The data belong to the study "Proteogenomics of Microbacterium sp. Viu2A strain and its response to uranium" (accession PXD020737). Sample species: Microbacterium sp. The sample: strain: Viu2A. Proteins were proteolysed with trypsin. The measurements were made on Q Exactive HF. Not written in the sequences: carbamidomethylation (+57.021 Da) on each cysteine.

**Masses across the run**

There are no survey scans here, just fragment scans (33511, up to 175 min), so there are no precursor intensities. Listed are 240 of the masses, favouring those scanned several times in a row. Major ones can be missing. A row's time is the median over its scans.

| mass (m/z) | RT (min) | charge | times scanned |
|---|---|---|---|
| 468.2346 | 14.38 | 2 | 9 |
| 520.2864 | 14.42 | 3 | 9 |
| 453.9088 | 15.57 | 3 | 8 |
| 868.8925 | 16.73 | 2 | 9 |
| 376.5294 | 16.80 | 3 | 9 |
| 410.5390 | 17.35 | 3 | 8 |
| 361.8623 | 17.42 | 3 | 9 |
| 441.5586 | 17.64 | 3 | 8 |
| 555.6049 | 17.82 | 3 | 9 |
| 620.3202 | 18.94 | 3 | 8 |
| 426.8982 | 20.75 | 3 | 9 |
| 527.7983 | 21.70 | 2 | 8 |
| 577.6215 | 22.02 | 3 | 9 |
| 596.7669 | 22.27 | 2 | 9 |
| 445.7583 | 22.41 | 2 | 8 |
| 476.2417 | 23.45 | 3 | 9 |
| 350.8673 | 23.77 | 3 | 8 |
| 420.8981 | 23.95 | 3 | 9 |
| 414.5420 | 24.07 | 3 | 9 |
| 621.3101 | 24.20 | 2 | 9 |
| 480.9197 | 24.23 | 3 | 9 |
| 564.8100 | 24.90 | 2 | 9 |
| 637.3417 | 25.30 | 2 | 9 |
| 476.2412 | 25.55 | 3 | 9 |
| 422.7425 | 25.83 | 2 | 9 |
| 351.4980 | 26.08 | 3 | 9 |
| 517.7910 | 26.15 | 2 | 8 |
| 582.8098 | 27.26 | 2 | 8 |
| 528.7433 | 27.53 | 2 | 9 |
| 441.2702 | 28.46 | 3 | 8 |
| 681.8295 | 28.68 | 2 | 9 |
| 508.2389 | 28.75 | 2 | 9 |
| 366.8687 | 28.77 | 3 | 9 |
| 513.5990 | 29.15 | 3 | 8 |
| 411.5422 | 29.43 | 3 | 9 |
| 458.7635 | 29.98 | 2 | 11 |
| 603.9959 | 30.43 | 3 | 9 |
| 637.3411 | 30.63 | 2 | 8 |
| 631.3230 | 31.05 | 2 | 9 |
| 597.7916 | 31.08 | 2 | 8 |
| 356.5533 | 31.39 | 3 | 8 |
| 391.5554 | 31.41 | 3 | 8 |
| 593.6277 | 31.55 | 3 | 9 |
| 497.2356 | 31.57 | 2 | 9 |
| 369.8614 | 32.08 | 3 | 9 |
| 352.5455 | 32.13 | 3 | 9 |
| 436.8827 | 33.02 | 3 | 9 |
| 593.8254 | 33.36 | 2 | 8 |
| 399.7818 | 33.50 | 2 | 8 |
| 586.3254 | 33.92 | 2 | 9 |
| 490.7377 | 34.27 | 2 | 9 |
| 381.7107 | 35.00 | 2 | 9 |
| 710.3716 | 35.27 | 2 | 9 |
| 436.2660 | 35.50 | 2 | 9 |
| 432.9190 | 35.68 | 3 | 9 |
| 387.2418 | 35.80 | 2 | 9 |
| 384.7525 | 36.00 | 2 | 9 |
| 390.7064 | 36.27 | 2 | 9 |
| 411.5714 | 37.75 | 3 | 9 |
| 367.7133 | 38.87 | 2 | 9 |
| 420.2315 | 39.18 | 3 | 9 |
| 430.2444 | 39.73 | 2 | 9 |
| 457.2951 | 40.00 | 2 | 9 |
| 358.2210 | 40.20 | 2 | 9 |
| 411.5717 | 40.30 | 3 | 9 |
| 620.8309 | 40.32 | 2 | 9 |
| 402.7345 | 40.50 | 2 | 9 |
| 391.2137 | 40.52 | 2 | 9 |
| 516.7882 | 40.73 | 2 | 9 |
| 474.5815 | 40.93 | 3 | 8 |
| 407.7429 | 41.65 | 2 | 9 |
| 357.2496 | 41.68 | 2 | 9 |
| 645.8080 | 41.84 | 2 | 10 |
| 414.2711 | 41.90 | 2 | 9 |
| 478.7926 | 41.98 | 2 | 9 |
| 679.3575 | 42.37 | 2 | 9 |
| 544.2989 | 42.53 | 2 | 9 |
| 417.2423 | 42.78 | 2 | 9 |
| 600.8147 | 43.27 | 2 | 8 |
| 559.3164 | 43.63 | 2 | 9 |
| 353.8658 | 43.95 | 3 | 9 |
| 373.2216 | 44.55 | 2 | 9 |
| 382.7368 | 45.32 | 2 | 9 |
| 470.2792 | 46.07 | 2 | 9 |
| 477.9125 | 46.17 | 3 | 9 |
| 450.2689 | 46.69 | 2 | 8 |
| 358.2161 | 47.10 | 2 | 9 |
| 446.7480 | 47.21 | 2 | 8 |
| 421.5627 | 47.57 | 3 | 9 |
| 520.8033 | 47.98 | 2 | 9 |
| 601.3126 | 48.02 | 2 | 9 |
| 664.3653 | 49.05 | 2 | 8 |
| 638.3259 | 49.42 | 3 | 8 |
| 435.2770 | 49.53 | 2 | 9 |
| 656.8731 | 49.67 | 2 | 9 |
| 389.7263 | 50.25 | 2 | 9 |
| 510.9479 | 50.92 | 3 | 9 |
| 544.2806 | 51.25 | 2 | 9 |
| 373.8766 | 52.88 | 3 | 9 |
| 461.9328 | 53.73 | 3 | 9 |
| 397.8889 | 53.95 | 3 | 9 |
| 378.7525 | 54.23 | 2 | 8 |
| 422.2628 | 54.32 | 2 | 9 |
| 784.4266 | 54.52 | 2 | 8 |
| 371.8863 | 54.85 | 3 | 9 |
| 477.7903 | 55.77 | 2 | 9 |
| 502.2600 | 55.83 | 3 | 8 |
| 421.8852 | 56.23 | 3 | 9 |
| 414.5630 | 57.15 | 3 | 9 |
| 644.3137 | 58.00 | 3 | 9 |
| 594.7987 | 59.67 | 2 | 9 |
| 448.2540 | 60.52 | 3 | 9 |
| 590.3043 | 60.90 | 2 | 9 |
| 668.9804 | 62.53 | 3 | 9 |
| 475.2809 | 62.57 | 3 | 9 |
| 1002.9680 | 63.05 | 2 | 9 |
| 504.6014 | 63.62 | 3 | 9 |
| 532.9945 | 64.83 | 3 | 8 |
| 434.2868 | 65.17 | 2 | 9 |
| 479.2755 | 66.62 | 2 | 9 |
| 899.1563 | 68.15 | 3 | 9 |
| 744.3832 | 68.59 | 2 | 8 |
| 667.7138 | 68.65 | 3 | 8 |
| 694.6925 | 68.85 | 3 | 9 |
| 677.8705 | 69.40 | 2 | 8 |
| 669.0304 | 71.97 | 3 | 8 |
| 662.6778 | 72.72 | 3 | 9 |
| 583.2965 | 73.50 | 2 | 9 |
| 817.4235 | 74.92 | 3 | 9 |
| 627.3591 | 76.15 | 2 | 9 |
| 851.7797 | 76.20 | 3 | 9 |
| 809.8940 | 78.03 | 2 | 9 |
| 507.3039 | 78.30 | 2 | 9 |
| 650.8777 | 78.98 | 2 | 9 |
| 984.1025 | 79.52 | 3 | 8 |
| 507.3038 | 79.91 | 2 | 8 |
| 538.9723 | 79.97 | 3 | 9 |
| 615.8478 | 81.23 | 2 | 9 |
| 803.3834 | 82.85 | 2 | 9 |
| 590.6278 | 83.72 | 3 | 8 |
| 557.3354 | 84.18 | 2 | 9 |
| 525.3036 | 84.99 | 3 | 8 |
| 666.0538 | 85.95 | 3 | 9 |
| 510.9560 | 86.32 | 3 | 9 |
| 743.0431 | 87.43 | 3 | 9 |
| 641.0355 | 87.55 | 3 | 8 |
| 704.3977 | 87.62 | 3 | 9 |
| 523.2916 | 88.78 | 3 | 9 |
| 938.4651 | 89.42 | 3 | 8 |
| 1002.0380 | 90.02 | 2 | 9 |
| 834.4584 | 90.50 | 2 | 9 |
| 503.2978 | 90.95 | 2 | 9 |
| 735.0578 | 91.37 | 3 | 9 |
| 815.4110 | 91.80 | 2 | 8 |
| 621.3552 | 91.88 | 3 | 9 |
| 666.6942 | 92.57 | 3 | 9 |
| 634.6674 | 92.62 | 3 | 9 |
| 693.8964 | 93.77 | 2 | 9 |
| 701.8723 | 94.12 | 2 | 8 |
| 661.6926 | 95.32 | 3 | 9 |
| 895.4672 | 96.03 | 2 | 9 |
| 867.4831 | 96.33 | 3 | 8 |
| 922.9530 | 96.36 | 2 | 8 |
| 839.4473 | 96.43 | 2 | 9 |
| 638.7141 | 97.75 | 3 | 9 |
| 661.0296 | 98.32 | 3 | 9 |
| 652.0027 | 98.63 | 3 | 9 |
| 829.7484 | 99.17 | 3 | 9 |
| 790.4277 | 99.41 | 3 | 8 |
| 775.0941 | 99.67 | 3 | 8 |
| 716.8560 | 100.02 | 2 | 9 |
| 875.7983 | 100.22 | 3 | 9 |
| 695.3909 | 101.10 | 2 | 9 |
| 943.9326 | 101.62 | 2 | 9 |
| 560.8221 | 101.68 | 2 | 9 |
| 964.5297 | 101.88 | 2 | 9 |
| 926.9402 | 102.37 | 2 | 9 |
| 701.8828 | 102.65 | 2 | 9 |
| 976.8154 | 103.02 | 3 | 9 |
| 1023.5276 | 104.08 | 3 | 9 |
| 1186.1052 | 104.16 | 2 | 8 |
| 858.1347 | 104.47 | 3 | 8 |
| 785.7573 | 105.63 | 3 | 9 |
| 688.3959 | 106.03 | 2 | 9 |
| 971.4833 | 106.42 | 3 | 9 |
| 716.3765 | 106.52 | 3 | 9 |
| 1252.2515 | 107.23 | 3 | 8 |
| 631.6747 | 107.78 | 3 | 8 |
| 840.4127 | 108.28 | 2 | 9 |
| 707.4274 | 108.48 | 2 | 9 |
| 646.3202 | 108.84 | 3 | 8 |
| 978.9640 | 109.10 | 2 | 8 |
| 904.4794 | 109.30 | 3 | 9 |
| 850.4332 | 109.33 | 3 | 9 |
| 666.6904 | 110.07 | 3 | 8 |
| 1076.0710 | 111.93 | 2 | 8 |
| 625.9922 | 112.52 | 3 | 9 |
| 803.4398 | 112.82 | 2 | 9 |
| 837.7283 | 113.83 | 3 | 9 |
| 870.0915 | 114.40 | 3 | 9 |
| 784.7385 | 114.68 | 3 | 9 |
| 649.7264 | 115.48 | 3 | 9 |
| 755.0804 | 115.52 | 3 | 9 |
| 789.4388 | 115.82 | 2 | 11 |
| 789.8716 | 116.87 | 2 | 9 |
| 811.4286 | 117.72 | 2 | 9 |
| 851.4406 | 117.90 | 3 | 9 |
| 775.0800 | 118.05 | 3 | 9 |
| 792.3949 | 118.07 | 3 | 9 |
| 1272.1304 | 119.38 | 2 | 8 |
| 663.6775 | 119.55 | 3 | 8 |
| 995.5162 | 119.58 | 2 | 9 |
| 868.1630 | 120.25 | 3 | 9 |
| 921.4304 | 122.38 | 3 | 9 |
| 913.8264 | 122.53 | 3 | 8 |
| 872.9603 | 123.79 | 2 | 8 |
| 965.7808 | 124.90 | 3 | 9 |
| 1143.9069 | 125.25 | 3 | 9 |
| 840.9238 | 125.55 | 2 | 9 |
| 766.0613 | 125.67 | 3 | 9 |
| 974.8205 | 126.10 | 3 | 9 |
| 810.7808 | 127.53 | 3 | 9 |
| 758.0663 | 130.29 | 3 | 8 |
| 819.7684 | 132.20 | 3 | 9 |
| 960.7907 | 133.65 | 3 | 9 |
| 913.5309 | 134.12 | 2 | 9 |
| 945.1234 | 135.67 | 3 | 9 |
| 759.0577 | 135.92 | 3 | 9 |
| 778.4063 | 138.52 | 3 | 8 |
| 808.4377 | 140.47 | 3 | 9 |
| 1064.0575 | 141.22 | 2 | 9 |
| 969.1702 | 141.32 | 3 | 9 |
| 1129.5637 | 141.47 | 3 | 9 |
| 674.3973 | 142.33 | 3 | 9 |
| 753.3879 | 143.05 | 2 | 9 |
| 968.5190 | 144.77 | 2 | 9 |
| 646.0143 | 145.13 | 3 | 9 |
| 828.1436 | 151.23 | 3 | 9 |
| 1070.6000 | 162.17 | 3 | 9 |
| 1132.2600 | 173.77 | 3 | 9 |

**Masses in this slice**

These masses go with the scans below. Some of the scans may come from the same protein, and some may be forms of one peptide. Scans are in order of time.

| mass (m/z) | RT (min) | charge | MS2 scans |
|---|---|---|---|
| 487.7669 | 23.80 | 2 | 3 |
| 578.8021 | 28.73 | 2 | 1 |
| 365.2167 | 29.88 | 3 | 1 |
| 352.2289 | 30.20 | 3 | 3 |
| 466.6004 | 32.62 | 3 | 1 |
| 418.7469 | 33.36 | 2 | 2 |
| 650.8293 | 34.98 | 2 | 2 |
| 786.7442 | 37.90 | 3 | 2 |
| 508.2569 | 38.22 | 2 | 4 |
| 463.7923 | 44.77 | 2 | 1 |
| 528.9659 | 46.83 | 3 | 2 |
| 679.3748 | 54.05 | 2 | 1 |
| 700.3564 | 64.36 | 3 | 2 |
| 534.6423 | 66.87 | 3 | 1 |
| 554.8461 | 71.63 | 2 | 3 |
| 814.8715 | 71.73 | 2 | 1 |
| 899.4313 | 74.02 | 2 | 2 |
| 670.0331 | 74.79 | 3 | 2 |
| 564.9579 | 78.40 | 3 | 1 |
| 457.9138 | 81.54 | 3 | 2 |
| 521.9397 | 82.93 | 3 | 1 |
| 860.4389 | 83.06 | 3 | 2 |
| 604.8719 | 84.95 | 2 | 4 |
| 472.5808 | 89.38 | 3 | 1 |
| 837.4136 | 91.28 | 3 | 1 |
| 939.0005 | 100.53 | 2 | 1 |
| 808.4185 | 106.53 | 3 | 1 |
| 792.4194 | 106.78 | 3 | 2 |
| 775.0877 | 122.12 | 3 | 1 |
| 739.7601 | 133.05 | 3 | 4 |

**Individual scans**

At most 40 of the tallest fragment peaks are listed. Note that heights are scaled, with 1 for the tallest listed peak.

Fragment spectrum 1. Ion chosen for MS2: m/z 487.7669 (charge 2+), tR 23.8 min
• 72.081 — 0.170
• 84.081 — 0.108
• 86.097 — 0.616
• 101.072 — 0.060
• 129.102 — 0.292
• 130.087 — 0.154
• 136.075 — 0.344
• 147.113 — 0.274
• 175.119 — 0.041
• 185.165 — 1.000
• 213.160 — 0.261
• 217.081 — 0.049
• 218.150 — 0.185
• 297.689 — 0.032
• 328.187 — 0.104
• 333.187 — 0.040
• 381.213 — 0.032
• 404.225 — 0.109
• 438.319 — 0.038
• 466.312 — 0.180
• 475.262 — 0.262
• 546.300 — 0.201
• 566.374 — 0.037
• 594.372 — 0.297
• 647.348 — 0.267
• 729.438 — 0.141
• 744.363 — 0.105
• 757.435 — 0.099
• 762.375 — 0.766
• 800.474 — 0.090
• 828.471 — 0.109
Ion assignments: 72.081 immonium V; 86.097 immonium L/I; 175.119 y1; 185.165 a2; 213.160 b2; 217.081 int(DT); 328.187 b3; 333.187 y3; 404.225 y4; 475.262 y5; 546.300 y6; 647.348 y7; 744.363 y8-H2O; 762.375 y8
Peptide call: LVDTAAATGR (prob. 99%)
Apparently also in the isolation window: RIPVQYAK/2 at m/z 487.79, with 147.113 y1; 218.150 y2; 381.213 y3; 466.312 b4; 594.372 b5; 757.435 b6; 828.471 b7

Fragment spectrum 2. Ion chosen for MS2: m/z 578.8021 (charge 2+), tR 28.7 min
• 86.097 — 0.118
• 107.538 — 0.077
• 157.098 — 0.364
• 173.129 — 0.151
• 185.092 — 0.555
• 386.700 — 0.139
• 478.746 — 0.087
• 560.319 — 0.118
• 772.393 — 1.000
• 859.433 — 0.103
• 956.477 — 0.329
Ion assignments: 86.097 immonium L/I; 157.098 int(VG); 173.129 a2; 185.092 int(SP); 386.700 y7²⁺; 478.746 y9²⁺; 560.319 y5; 772.393 y7; 859.433 y8; 956.477 y9
Peptide call: LSPSPDTVGQR (prob. 90%)

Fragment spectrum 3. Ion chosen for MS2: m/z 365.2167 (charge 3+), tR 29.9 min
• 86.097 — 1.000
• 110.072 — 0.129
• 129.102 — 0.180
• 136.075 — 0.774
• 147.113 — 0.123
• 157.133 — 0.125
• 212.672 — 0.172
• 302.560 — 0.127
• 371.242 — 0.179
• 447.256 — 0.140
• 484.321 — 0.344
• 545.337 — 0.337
Ion assignments: 86.097 immonium L/I; 129.102 y1-H2O; 136.075 immonium Y; 147.113 y1; 371.242 b3; 447.256 y5; 484.321 b4
Peptide call: TRILYGGSVK (prob. 90%)

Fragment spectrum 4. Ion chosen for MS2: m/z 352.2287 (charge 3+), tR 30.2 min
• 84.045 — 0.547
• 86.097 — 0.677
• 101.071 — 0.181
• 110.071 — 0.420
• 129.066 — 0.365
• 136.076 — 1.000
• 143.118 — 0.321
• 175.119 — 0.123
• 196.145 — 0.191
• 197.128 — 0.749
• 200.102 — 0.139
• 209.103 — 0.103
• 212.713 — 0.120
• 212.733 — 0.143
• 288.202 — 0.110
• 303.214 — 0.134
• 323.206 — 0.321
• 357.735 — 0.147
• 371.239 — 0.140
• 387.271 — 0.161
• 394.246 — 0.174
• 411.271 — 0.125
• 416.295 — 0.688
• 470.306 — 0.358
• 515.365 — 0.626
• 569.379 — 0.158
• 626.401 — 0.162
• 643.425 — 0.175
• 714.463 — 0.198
Ion assignments: 84.045 immonium Q-NH3; 86.097 immonium L/I; 101.071 a1; 303.214 y2; 323.206 b3-H2O; 357.735 y6²⁺; 394.246 b4-H2O; 416.295 y3; 515.365 y4; 626.401 y5-NH3; 643.425 y5; 714.463 y6
Peptide call: QIVAQVIRK (prob. 99%)

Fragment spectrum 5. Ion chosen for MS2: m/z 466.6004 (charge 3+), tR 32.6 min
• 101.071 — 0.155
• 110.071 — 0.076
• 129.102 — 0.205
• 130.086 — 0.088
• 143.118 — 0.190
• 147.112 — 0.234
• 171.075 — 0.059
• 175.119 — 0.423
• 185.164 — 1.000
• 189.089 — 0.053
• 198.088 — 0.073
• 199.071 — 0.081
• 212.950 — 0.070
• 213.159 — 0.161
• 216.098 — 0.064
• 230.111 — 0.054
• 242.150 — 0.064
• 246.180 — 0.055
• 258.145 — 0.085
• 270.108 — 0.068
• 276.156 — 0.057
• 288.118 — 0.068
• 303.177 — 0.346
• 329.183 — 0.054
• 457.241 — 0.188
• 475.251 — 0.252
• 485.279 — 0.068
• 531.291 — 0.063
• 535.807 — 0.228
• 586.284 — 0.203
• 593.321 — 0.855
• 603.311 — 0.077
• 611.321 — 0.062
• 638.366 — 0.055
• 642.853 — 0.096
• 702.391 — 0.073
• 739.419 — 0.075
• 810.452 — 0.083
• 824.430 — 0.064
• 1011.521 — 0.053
Ion assignments: 175.119 y1; 185.164 a2; 213.159 b2; 230.111 int(ATG); 270.108 int(DTA-H2O); 288.118 int(DTA); 485.279 y10²⁺; 535.807 y11²⁺; 593.321 y12²⁺; 642.853 y13²⁺; 739.419 y7-NH3; 810.452 y8-NH3
Peptide call: LVDTAAATGRVPAR (prob. 90%)

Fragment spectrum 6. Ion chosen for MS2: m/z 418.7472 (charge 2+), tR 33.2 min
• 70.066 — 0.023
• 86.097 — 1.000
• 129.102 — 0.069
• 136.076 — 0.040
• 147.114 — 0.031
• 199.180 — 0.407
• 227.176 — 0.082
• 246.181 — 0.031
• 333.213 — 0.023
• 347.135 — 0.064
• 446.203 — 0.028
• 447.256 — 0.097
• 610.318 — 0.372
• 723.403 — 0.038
Ion assignments: 86.097 immonium L/I; 129.102 y1-H2O; 136.076 immonium Y; 147.114 y1; 199.180 a2; 227.176 b2; 246.181 y2; 333.213 y3; 447.256 b4; 610.318 y6; 723.403 y7
Peptide call: ILYGGSVK (prob. 99%)

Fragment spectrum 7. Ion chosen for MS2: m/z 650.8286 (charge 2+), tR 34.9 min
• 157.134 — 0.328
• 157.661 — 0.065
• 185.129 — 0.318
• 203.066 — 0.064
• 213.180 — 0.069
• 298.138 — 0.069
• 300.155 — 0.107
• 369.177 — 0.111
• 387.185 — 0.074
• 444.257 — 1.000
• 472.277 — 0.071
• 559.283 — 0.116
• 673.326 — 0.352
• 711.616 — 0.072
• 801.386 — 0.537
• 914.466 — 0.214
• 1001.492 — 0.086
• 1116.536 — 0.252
Ion assignments: 157.134 a2; 185.129 b2; 203.066 int(DS); 300.155 b3; 369.177 b4-H2O; 387.185 b4; 444.257 y4; 559.283 y5; 673.326 y6; 801.386 y7; 914.466 y8; 1001.492 y9; 1116.536 y10
Peptide call: LADSLQNDPATR (prob. 99%)

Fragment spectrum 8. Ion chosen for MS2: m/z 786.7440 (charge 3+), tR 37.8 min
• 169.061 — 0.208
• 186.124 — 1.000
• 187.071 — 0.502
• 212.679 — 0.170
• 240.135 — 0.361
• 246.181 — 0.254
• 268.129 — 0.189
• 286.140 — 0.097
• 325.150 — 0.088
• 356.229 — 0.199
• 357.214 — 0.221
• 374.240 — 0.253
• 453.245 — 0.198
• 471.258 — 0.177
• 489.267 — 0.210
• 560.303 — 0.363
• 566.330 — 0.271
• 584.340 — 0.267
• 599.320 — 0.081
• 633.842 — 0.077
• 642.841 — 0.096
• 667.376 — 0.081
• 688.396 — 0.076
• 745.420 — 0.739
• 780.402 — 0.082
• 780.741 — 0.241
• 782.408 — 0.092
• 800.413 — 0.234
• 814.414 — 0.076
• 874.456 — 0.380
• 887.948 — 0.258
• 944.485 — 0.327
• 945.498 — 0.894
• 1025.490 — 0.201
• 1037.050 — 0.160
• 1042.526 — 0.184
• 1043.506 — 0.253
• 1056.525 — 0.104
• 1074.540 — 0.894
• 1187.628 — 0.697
Ion assignments: none
Peptide call: unassigned

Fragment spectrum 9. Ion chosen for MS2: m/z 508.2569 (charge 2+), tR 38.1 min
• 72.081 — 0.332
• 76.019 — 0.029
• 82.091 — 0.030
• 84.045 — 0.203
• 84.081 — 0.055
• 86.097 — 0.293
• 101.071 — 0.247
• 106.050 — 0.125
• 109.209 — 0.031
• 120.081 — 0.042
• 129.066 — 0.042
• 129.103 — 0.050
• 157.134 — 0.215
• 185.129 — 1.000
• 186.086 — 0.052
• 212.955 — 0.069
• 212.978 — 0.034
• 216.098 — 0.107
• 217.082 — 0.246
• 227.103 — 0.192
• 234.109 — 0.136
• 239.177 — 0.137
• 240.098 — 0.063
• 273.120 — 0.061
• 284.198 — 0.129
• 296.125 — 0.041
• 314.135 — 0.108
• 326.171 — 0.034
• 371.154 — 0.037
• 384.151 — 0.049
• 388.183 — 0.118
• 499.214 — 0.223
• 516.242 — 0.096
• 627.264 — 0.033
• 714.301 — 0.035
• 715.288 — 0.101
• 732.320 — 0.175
Ion assignments: 72.081 immonium V; 84.045 immonium E-H2O; 86.097 immonium L/I; 101.071 immonium Q; 106.050 y1; 157.134 a2; 185.129 b2; 186.086 int(GQ); 216.098 y2-H2O; 217.082 y2-NH3; 227.103 int(PE); 234.109 y2; 273.120 int(SGQ); 284.198 b3; 296.125 int(PES-H2O); 314.135 int(PES); 326.171 int(VPE); 499.214 int(PESGQ); 714.301 y7-H2O; 715.288 y7-NH3; 732.320 y7
Peptide call: IAVPESGQQS (prob. 90%)

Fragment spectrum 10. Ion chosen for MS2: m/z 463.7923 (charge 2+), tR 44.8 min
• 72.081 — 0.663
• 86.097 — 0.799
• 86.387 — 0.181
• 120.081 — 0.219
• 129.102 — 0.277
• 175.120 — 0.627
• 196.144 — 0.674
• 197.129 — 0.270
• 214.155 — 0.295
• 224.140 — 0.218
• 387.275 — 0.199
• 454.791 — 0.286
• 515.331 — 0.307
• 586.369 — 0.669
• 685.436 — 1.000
Relative to scan 4, the neutral mass is about 128.09 Da lighter. Shifted by that mass: scan 4's y2 to 175.120 (y1 here), y4 to 387.275 (y3 here), y5 to 515.331 (y4 here), y6 to 586.369 (y5 here).
Ion assignments: 72.081 immonium V; 86.097 immonium L/I; 175.120 y1; 214.155 a2; 224.140 b2-H2O; 387.275 y3; 454.791 precursor-H2O²⁺; 515.331 y4; 586.369 y5; 685.436 y6
Peptide call: QIVAQVIR (prob. 99%)

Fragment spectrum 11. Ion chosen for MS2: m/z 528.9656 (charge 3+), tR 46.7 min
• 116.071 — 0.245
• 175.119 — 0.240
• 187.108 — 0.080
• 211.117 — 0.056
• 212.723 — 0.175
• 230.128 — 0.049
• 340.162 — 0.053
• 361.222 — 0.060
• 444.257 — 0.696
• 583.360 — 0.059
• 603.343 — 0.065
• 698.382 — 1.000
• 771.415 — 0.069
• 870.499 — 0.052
Ion assignments: 175.119 y1; 187.108 int(SV); 211.117 b2-NH3; 340.162 b3-NH3; 361.222 y3; 444.257 y7²⁺; 583.360 b5; 603.343 y5; 698.382 b6
Peptide call: ARELLDQRIESVR (prob. 90%)

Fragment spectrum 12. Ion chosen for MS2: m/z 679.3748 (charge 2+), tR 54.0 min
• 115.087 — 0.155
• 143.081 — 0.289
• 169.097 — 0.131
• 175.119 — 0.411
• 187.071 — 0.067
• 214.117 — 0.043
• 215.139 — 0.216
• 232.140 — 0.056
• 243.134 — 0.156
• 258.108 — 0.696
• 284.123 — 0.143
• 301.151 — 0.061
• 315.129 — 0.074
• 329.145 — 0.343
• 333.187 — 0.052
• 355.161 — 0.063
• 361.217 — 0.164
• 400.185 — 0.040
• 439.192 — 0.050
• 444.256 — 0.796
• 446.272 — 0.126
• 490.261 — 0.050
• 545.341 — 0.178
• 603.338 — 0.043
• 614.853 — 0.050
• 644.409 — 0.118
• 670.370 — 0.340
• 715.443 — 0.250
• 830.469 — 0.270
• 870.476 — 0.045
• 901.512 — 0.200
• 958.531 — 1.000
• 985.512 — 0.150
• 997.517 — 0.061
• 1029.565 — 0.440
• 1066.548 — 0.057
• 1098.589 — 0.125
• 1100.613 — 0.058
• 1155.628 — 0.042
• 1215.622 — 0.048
Against scan 11, this peptide measures about 227.14 Da lighter. Shared peaks include that scan's y1, y3, y5 and y7²⁺.
Ion assignments: 175.119 y1; 215.139 a2; 243.134 b2; 361.217 y3; 444.256 y7²⁺; 490.261 y4; 603.338 y5; 614.853 y10²⁺; 670.370 precursor-H2O²⁺; 870.476 y7-NH3; 985.512 y8-NH3; 997.517 b8; 1066.548 b9-H2O; 1098.589 y9-NH3
Peptide call: ELLDQRIESVR (prob. 99%)

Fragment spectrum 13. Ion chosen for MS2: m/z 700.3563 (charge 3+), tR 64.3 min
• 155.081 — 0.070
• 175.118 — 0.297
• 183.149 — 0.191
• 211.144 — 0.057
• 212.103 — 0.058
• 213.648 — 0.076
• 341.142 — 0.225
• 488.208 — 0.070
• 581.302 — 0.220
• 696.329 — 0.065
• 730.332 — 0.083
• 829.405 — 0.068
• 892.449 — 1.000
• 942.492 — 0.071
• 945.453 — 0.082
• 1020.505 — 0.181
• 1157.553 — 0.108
Ion assignments: 155.081 int(PG); 175.118 y1; 183.149 a2; 211.144 b2; 212.103 int(PGG); 341.142 int(PGGE); 581.302 y4; 696.329 y5; 892.449 y7; 942.492 b9; 1020.505 y8
Peptide call: LPGGEFIEVHQPVDKYDR (prob. 90%)

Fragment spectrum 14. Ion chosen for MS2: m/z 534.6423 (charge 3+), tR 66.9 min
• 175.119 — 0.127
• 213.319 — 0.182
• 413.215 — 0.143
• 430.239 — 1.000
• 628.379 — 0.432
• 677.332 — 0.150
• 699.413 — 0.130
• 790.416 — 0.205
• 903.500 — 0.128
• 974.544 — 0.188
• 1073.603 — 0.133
Ion assignments: 175.119 y1; 413.215 y4-NH3; 430.239 y4; 628.379 y6; 677.332 b8; 699.413 y7; 790.416 b9; 903.500 b10; 974.544 b11; 1073.603 b12
Peptide call: TAAGHPAALLAVVPTGR (prob. 90%)

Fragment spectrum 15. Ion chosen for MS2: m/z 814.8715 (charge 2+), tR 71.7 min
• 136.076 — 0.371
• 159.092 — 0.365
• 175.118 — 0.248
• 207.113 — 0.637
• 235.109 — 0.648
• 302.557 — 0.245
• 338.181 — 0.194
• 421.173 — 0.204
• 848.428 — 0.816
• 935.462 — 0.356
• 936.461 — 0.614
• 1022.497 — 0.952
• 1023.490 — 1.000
Ion assignments: 136.076 immonium Y; 159.092 immonium W; 175.118 y1; 207.113 a2; 235.109 b2; 338.181 y2; 421.173 b4; 848.428 y7; 935.462 y8; 1022.497 y9
Peptide call: AYADWSSPVNAEYR (prob. 99%)

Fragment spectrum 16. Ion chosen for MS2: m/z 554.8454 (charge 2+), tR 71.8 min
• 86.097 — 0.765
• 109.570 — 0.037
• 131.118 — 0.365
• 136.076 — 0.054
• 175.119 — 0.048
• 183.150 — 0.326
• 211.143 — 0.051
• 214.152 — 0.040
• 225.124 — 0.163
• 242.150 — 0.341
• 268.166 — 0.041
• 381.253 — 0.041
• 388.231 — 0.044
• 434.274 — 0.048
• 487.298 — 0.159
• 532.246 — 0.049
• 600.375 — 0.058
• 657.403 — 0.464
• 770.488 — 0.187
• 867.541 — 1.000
Ion assignments: 86.097 immonium L/I; 175.119 y1; 183.150 int(PL-CO); 211.143 int(PL); 214.152 a2; 225.124 b2-NH3; 242.150 b2; 268.166 int(PLG); 381.253 int(PLGI); 388.231 y3; 434.274 y8²⁺; 487.298 y4; 657.403 y6; 770.488 y7; 867.541 y8
Peptide call: LQPLGIVVNR (prob. 99%)

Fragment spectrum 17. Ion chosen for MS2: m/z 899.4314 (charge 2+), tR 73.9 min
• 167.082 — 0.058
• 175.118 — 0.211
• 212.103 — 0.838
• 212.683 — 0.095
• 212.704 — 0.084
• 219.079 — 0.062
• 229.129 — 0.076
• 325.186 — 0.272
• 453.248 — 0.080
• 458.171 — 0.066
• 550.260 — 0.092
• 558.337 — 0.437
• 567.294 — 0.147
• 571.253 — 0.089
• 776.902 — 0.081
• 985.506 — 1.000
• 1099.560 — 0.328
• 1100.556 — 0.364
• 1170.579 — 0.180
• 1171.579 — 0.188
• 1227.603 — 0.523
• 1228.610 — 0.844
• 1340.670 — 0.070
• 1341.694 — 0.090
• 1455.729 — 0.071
Ion assignments: 175.118 y1; 212.103 int(PN); 219.079 a2; 325.186 int(PNL); 453.248 int(PNLGA); 458.171 b4; 558.337 y5; 571.253 b5; 985.506 y9; 1099.560 y10; 1100.556 y10 isotope; 1170.579 y11; 1171.579 y11 isotope; 1227.603 y12; 1340.670 y13
Peptide call: DMPNLGANPTNDGNLVR (prob. 90%)

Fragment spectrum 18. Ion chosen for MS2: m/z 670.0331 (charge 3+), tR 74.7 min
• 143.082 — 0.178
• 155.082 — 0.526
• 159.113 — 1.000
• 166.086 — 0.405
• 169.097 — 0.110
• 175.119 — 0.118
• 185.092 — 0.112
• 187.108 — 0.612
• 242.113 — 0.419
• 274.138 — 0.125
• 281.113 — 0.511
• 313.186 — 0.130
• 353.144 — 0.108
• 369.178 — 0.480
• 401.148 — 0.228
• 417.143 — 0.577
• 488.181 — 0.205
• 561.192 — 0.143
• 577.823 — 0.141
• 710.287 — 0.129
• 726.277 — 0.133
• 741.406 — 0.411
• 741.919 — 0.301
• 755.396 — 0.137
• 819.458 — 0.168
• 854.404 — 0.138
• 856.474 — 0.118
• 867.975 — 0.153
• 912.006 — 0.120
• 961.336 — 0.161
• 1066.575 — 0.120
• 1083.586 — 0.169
Ion assignments: 159.113 a2; 169.097 b2-H2O; 175.119 y1; 187.108 b2; 242.113 int(SPG); 274.138 b3; 369.178 int(PGVD); 577.823 y10²⁺; 741.406 y13²⁺; 819.458 y15²⁺; 867.975 y16²⁺; 1066.575 y9-NH3; 1083.586 y9
Peptide call: SVSPGVDVIAPLNEAEVRR (prob. 90%)

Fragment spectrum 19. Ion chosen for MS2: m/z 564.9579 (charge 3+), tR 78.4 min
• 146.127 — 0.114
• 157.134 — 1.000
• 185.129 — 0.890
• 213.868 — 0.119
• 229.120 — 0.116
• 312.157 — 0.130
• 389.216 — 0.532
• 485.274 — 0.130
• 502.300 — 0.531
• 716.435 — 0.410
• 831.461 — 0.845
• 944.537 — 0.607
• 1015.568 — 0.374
Ion assignments: 389.216 y3; 485.274 y4-NH3; 502.300 y4
Peptide call: VDTWVSDAAVFLVDR (prob. 60%) / anything else (prob. 40%)

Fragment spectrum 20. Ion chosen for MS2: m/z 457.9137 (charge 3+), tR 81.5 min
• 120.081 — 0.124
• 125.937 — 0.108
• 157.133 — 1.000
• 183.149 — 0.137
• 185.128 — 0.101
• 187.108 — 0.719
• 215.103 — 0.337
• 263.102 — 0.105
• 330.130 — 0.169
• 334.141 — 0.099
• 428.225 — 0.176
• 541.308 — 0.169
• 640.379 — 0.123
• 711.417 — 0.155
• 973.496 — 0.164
Ion assignments: 120.081 immonium F; 157.133 a2; 185.128 b2; 187.108 int(DV-CO); 215.103 int(DV); 263.102 int(DF); 330.130 int(DVD); 334.141 int(DFA); 428.225 y4; 541.308 y5; 640.379 y6; 711.417 y7; 973.496 y9
Peptide call: ALDVDFAVLSGHK (prob. 99%)

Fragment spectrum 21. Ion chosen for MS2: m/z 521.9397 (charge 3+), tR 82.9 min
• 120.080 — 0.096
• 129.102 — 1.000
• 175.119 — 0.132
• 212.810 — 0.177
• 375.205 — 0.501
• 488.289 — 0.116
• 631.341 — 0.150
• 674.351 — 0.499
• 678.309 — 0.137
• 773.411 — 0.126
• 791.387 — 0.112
Ion assignments: 120.080 immonium F; 129.102 y1-H2O; 375.205 y3; 488.289 y4; 674.351 y6; 678.309 b6; 773.411 y7; 791.387 b7
Peptide call: GKTEFDIVGELPMK (prob. 90%)

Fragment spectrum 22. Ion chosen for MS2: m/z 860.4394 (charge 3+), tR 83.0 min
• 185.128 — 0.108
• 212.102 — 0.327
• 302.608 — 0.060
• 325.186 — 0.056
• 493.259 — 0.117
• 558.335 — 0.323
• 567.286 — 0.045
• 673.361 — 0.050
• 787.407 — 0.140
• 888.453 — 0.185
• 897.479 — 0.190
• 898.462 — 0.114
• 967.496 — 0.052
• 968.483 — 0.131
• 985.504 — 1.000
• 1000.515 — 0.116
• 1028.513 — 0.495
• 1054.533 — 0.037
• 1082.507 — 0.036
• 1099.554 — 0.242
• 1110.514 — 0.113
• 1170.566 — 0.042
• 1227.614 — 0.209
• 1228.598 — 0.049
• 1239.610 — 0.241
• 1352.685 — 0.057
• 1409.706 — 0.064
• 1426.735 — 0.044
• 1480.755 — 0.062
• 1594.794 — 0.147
Relative to scan 17, the neutral mass is about 781.45 Da heavier. The peaks in common include that scan's y5, y9, y10, y11 and y12. Moved by the same mass: scan 17's b4 to 1239.610 (b11 here), b5 to 1352.685 (b12 here).
Ion assignments: 185.128 b2; 212.102 int(PN); 325.186 int(PNL); 493.259 y9²⁺; 558.335 y5; 567.286 int(PNLGAN); 673.361 y6; 787.407 y7; 888.453 y8; 897.479 b8; 967.496 y9-H2O; 968.483 y9-NH3; 985.504 y9; 1000.515 a9; 1028.513 b9; 1082.507 y10-NH3; 1099.554 y10; 1170.566 y11; 1227.614 y12; 1239.610 b11; 1352.685 b12; 1409.706 b13; 1480.755 b14; 1594.794 b15
Peptide call: AIEQAIRDMPNLGANPTNDGNLVR (prob. 99%)

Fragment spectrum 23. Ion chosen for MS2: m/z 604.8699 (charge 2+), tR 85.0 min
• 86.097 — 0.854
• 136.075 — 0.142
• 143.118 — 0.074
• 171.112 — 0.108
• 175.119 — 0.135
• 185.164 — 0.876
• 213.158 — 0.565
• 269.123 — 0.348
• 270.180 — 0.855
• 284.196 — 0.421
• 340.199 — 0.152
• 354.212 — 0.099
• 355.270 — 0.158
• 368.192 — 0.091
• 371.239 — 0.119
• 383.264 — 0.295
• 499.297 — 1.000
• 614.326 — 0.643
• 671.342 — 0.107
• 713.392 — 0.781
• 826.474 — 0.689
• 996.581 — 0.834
Ion assignments: 86.097 immonium L/I; 143.118 int(LG-CO); 171.112 int(LG); 175.119 y1; 185.164 a2; 213.158 b2; 270.180 b3; 284.196 int(LGL); 354.212 y3-NH3; 355.270 a4; 371.239 y3; 383.264 b4; 499.297 y5; 614.326 y6; 713.392 y7; 826.474 y8; 996.581 y10
Peptide call: VLGLLVDGAPVR (prob. 99%)

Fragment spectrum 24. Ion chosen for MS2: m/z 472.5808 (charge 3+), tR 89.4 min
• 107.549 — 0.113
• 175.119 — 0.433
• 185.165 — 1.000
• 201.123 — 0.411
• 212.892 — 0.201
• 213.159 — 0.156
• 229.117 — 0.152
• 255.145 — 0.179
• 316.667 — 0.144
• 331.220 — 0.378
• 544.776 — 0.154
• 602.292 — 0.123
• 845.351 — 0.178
Ion assignments: 175.119 y1; 185.165 a2; 201.123 int(DL-CO); 213.159 b2; 229.117 int(DL); 316.667 y4²⁺; 331.220 y2; 544.776 y8²⁺; 602.292 y9²⁺; 845.351 y6-NH3
Peptide call: IVDLLDDWDRR (prob. 99%)

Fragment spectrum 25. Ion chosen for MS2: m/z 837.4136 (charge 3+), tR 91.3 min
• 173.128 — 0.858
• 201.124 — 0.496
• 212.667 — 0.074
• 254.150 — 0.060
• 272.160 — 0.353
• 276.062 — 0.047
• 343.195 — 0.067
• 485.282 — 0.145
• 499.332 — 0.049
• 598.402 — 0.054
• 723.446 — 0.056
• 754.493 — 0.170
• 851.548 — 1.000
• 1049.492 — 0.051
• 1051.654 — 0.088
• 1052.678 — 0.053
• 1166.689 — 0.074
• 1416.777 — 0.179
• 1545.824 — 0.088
Ion assignments: 173.128 a2; 201.124 b2; 254.150 b3-H2O; 272.160 b3; 276.062 int(CD); 343.195 b4; 499.332 y4; 598.402 y5; 754.493 y7; 851.548 y8; 1051.654 y10; 1166.689 y11; 1416.777 y13; 1545.824 y14
Peptide call: SLAAACDEFESYDSLPGVVRPVK (prob. 99%)

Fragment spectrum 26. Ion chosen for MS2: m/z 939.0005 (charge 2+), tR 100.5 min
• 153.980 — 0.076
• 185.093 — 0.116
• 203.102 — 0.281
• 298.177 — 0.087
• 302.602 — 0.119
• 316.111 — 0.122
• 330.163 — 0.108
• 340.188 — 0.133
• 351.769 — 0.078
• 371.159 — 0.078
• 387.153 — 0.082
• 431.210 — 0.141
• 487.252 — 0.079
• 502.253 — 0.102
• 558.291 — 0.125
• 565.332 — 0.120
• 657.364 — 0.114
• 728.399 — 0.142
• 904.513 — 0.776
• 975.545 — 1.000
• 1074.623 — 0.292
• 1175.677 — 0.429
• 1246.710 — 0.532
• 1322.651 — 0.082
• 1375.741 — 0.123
Ion assignments: 185.093 b2-H2O; 203.102 b2; 298.177 b3-H2O; 316.111 int(DAE); 330.163 int(TID); 340.188 int(PLE); 387.153 int(DAEA); 431.210 b4; 487.252 int(PLEF); 502.253 b5; 558.291 int(PLEFA); 565.332 y5; 657.364 int(PLEFAV); 904.513 y8; 975.545 y9; 1074.623 y10; 1175.677 y11; 1246.710 y12; 1375.741 y13
Peptide call: TTIDAEATVAPLEFAVTK (prob. 99%)

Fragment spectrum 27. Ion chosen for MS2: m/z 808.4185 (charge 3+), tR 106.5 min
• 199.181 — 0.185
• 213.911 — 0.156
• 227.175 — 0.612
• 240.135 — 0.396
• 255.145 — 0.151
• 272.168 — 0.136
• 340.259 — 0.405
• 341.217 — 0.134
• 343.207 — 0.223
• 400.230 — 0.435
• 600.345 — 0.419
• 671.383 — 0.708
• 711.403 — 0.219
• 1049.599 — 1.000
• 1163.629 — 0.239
Ion assignments: 199.181 int(IL-CO); 227.175 int(IL); 240.135 b3-H2O; 255.145 y2-NH3; 272.168 y2; 343.207 y3; 400.230 y4; 600.345 y6; 671.383 y7
Peptide call: GTVLDQPILDEAGENSLASIGAPR (prob. 60%) / anything else (prob. 40%)

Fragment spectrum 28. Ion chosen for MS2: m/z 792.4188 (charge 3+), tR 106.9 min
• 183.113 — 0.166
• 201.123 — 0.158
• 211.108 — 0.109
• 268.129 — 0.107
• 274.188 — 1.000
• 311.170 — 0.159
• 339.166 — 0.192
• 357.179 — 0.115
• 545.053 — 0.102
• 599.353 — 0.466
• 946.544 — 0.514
Ion assignments: 201.123 a2; 211.108 b2-H2O; 268.129 b3-H2O; 274.188 y2; 339.166 b4-H2O; 357.179 b4; 599.353 y5; 946.544 y8
Peptide call: EVGALTLLDACQSAPHLPLDVR (prob. 60%) / anything else (prob. 40%)

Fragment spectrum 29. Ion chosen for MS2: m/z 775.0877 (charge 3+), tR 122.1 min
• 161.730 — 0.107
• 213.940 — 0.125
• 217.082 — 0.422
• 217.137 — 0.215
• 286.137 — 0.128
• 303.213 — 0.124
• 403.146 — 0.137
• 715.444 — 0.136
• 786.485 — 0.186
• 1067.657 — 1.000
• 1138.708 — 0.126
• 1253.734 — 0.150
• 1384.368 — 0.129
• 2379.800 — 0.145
Ion assignments: 217.082 b2; 303.213 y2; 403.146 b4; 715.444 y6; 786.485 y7; 1067.657 y10; 1138.708 y11; 1253.734 y12
Peptide call: TDADLGLVDGLDAPALAGLLEKR (prob. 90%)

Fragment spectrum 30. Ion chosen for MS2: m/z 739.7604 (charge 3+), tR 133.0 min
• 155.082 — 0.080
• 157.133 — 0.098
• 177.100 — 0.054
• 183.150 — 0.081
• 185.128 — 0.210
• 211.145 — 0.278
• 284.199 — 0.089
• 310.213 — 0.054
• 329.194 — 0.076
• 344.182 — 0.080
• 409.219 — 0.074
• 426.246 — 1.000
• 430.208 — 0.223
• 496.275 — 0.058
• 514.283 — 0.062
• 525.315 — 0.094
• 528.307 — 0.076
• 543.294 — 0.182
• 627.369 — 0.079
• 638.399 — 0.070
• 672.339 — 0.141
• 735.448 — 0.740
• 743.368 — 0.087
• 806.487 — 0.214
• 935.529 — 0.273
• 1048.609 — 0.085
Ion assignments: 155.082 int(PG); 157.133 a2; 183.150 int(LP-CO); 185.128 b2; 211.145 int(LP); 284.199 b3; 310.213 int(PLV); 329.194 y3; 344.182 int(TEL); 409.219 y4-NH3; 426.246 y4; 430.208 int(PGFQ); 496.275 b5-H2O; 514.283 b5; 525.315 y5; 543.294 int(PGFQI); 627.369 b6; 638.399 y6; 735.448 y7; 806.487 y8; 935.529 y9; 1048.609 y10
Peptide call: ALVTELLPGFQIEAPLVPPGR (prob. 99%)

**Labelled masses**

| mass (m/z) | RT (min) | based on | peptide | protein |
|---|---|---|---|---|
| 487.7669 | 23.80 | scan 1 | LVDTAAATGR | Aminoglycoside phosphotransferase domain-containing protein (A0A4Y4B521) |
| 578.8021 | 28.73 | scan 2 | LSPSPDTVGQR | mfd |
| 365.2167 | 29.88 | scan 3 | TRILYGGSVK | tpiA |
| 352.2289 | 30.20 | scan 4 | QIVAQVIRK | DNA topoisomerase (ATP-hydrolyzing) (A0AAD3X5T5) |
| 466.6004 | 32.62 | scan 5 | LVDTAAATGRVPAR | Aminoglycoside phosphotransferase domain-containing protein (A0A4Y4B521) |
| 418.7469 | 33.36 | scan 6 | ILYGGSVK | tpiA |
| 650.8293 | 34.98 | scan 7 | LADSLQNDPATR | DUF445 domain-containing protein (A0ACD4B3R1) |
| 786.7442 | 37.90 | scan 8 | unknown | - |
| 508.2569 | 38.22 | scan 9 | IAVPESGQQS | ParA family protein (A0ACD4BA50) |
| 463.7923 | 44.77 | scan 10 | QIVAQVIR | DNA topoisomerase (ATP-hydrolyzing) (A0AAD3X5T5) |
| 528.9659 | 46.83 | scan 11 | ARELLDQRIESVR | Uncharacterized protein (A0A4Y4BB27) |
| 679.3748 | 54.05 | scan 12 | ELLDQRIESVR | Uncharacterized protein (A0A4Y4BB27) |
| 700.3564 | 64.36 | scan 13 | LPGGEFIEVHQPVDKYDR | Cytochrome bc1 complex cytochrome b subunit (A0AAD3X5L8) |
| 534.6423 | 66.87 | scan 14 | TAAGHPAALLAVVPTGR | mfd |
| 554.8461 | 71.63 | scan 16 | LQPLGIVVNR | ParA family protein (A0ACD4BA50) |
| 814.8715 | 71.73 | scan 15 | AYADWSSPVNAEYR | NYN domain-containing protein (A0ACD4B345) |
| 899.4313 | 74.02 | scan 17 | DMPNLGANPTNDGNLVR | frr |
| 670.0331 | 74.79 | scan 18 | SVSPGVDVIAPLNEAEVRR | sufS |
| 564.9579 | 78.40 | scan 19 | VDTWVSDAAVFLVDR (uncertain) | DUF445 domain-containing protein (A0ACD4B3R1), if the peptide is right |
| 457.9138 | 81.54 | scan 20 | ALDVDFAVLSGHK | sufS |
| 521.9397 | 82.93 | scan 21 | GKTEFDIVGELPMK | alaS |
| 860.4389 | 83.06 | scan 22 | AIEQAIRDMPNLGANPTNDGNLVR | frr |
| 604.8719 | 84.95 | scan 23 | VLGLLVDGAPVR | alaS |
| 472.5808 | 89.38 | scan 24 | IVDLLDDWDRR | SGNH/GDSL hydrolase family protein (A0AAD3WZN1) |
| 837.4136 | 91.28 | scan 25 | SLAAACDEFESYDSLPGVVRPVK | NYN domain-containing protein (A0ACD4B345) |
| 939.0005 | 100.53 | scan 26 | TTIDAEATVAPLEFAVTK | ilvE |
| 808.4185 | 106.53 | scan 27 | GTVLDQPILDEAGENSLASIGAPR (uncertain) | DNA-(apurinic or apyrimidinic site) lyase (A0A4Y4B2F1), if the peptide is right |
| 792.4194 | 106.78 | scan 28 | EVGALTLLDACQSAPHLPLDVR (uncertain) | sufS, if the peptide is right |
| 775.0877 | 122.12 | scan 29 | TDADLGLVDGLDAPALAGLLEKR | mfd |
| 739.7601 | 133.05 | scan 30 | ALVTELLPGFQIEAPLVPPGR | Aminoglycoside phosphotransferase domain-containing protein (A0A4Y4B521) |

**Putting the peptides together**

- Scans 1, 5 and 30: 3 peptides of Aminoglycoside phosphotransferase domain-containing protein (MLI01_17330, A0A4Y4B521, Microbacterium maritypicum). These scans cover residues 122-142 and 183-196 of its 477 residues.
- Scans 2, 14 and 29: 3 peptides of Transcription-repair-coupling factor (mfd, A0AAD3ZZ97, Microbacterium maritypicum). These scans cover residues 25-64 and 96-106 of its 1191 residues.
- Scans 3 and 6: 2 peptides of Triosephosphate isomerase (tpiA, A0AAD3X5J3, Microbacterium maritypicum). These scans cover residues 214-223 of its 263 residues.
- Scans 4 and 10: 2 peptides of DNA topoisomerase (ATP-hydrolyzing) (F6W70_08895, A0AAD3X5T5, Microbacterium maritypicum). These scans cover residues 405-413 of its 707 residues.
- Scans 9 and 16: 2 peptides of ParA family protein (NMQ05_07075, A0ACD4BA50, Microbacterium maritypicum). These scans cover residues 180-189 and 261-270 of its 270 residues.
- Scans 11 and 12: 2 peptides of Uncharacterized protein (MLI01_28570, A0A4Y4BB27, Microbacterium maritypicum). These scans cover residues 14-26 of its 95 residues.
- Scans 15 and 25: 2 peptides of NYN domain-containing protein (NMQ05_12835, A0ACD4B345, Microbacterium maritypicum). These scans cover residues 77-90 and 170-192 of its 332 residues.
- Scans 17 and 22: 2 peptides of Ribosome recycling factor (frr, A0ACD4B1T8, Microbacterium maritypicum). These scans cover residues 77-100 of its 184 residues.
- Scans 18 and 20: 2 peptides of Cysteine desulfurase (sufS, A0A4Y4BB89, Microbacterium maritypicum). These scans cover residues 2-20 and 238-250 of its 435 residues. Scan 28 may belong here too.
- Scans 21 and 23: 2 peptides of Alanine--tRNA ligase (alaS, A0A4Y4BA70, Microbacterium maritypicum). These scans cover residues 213-226 and 476-487 of its 886 residues.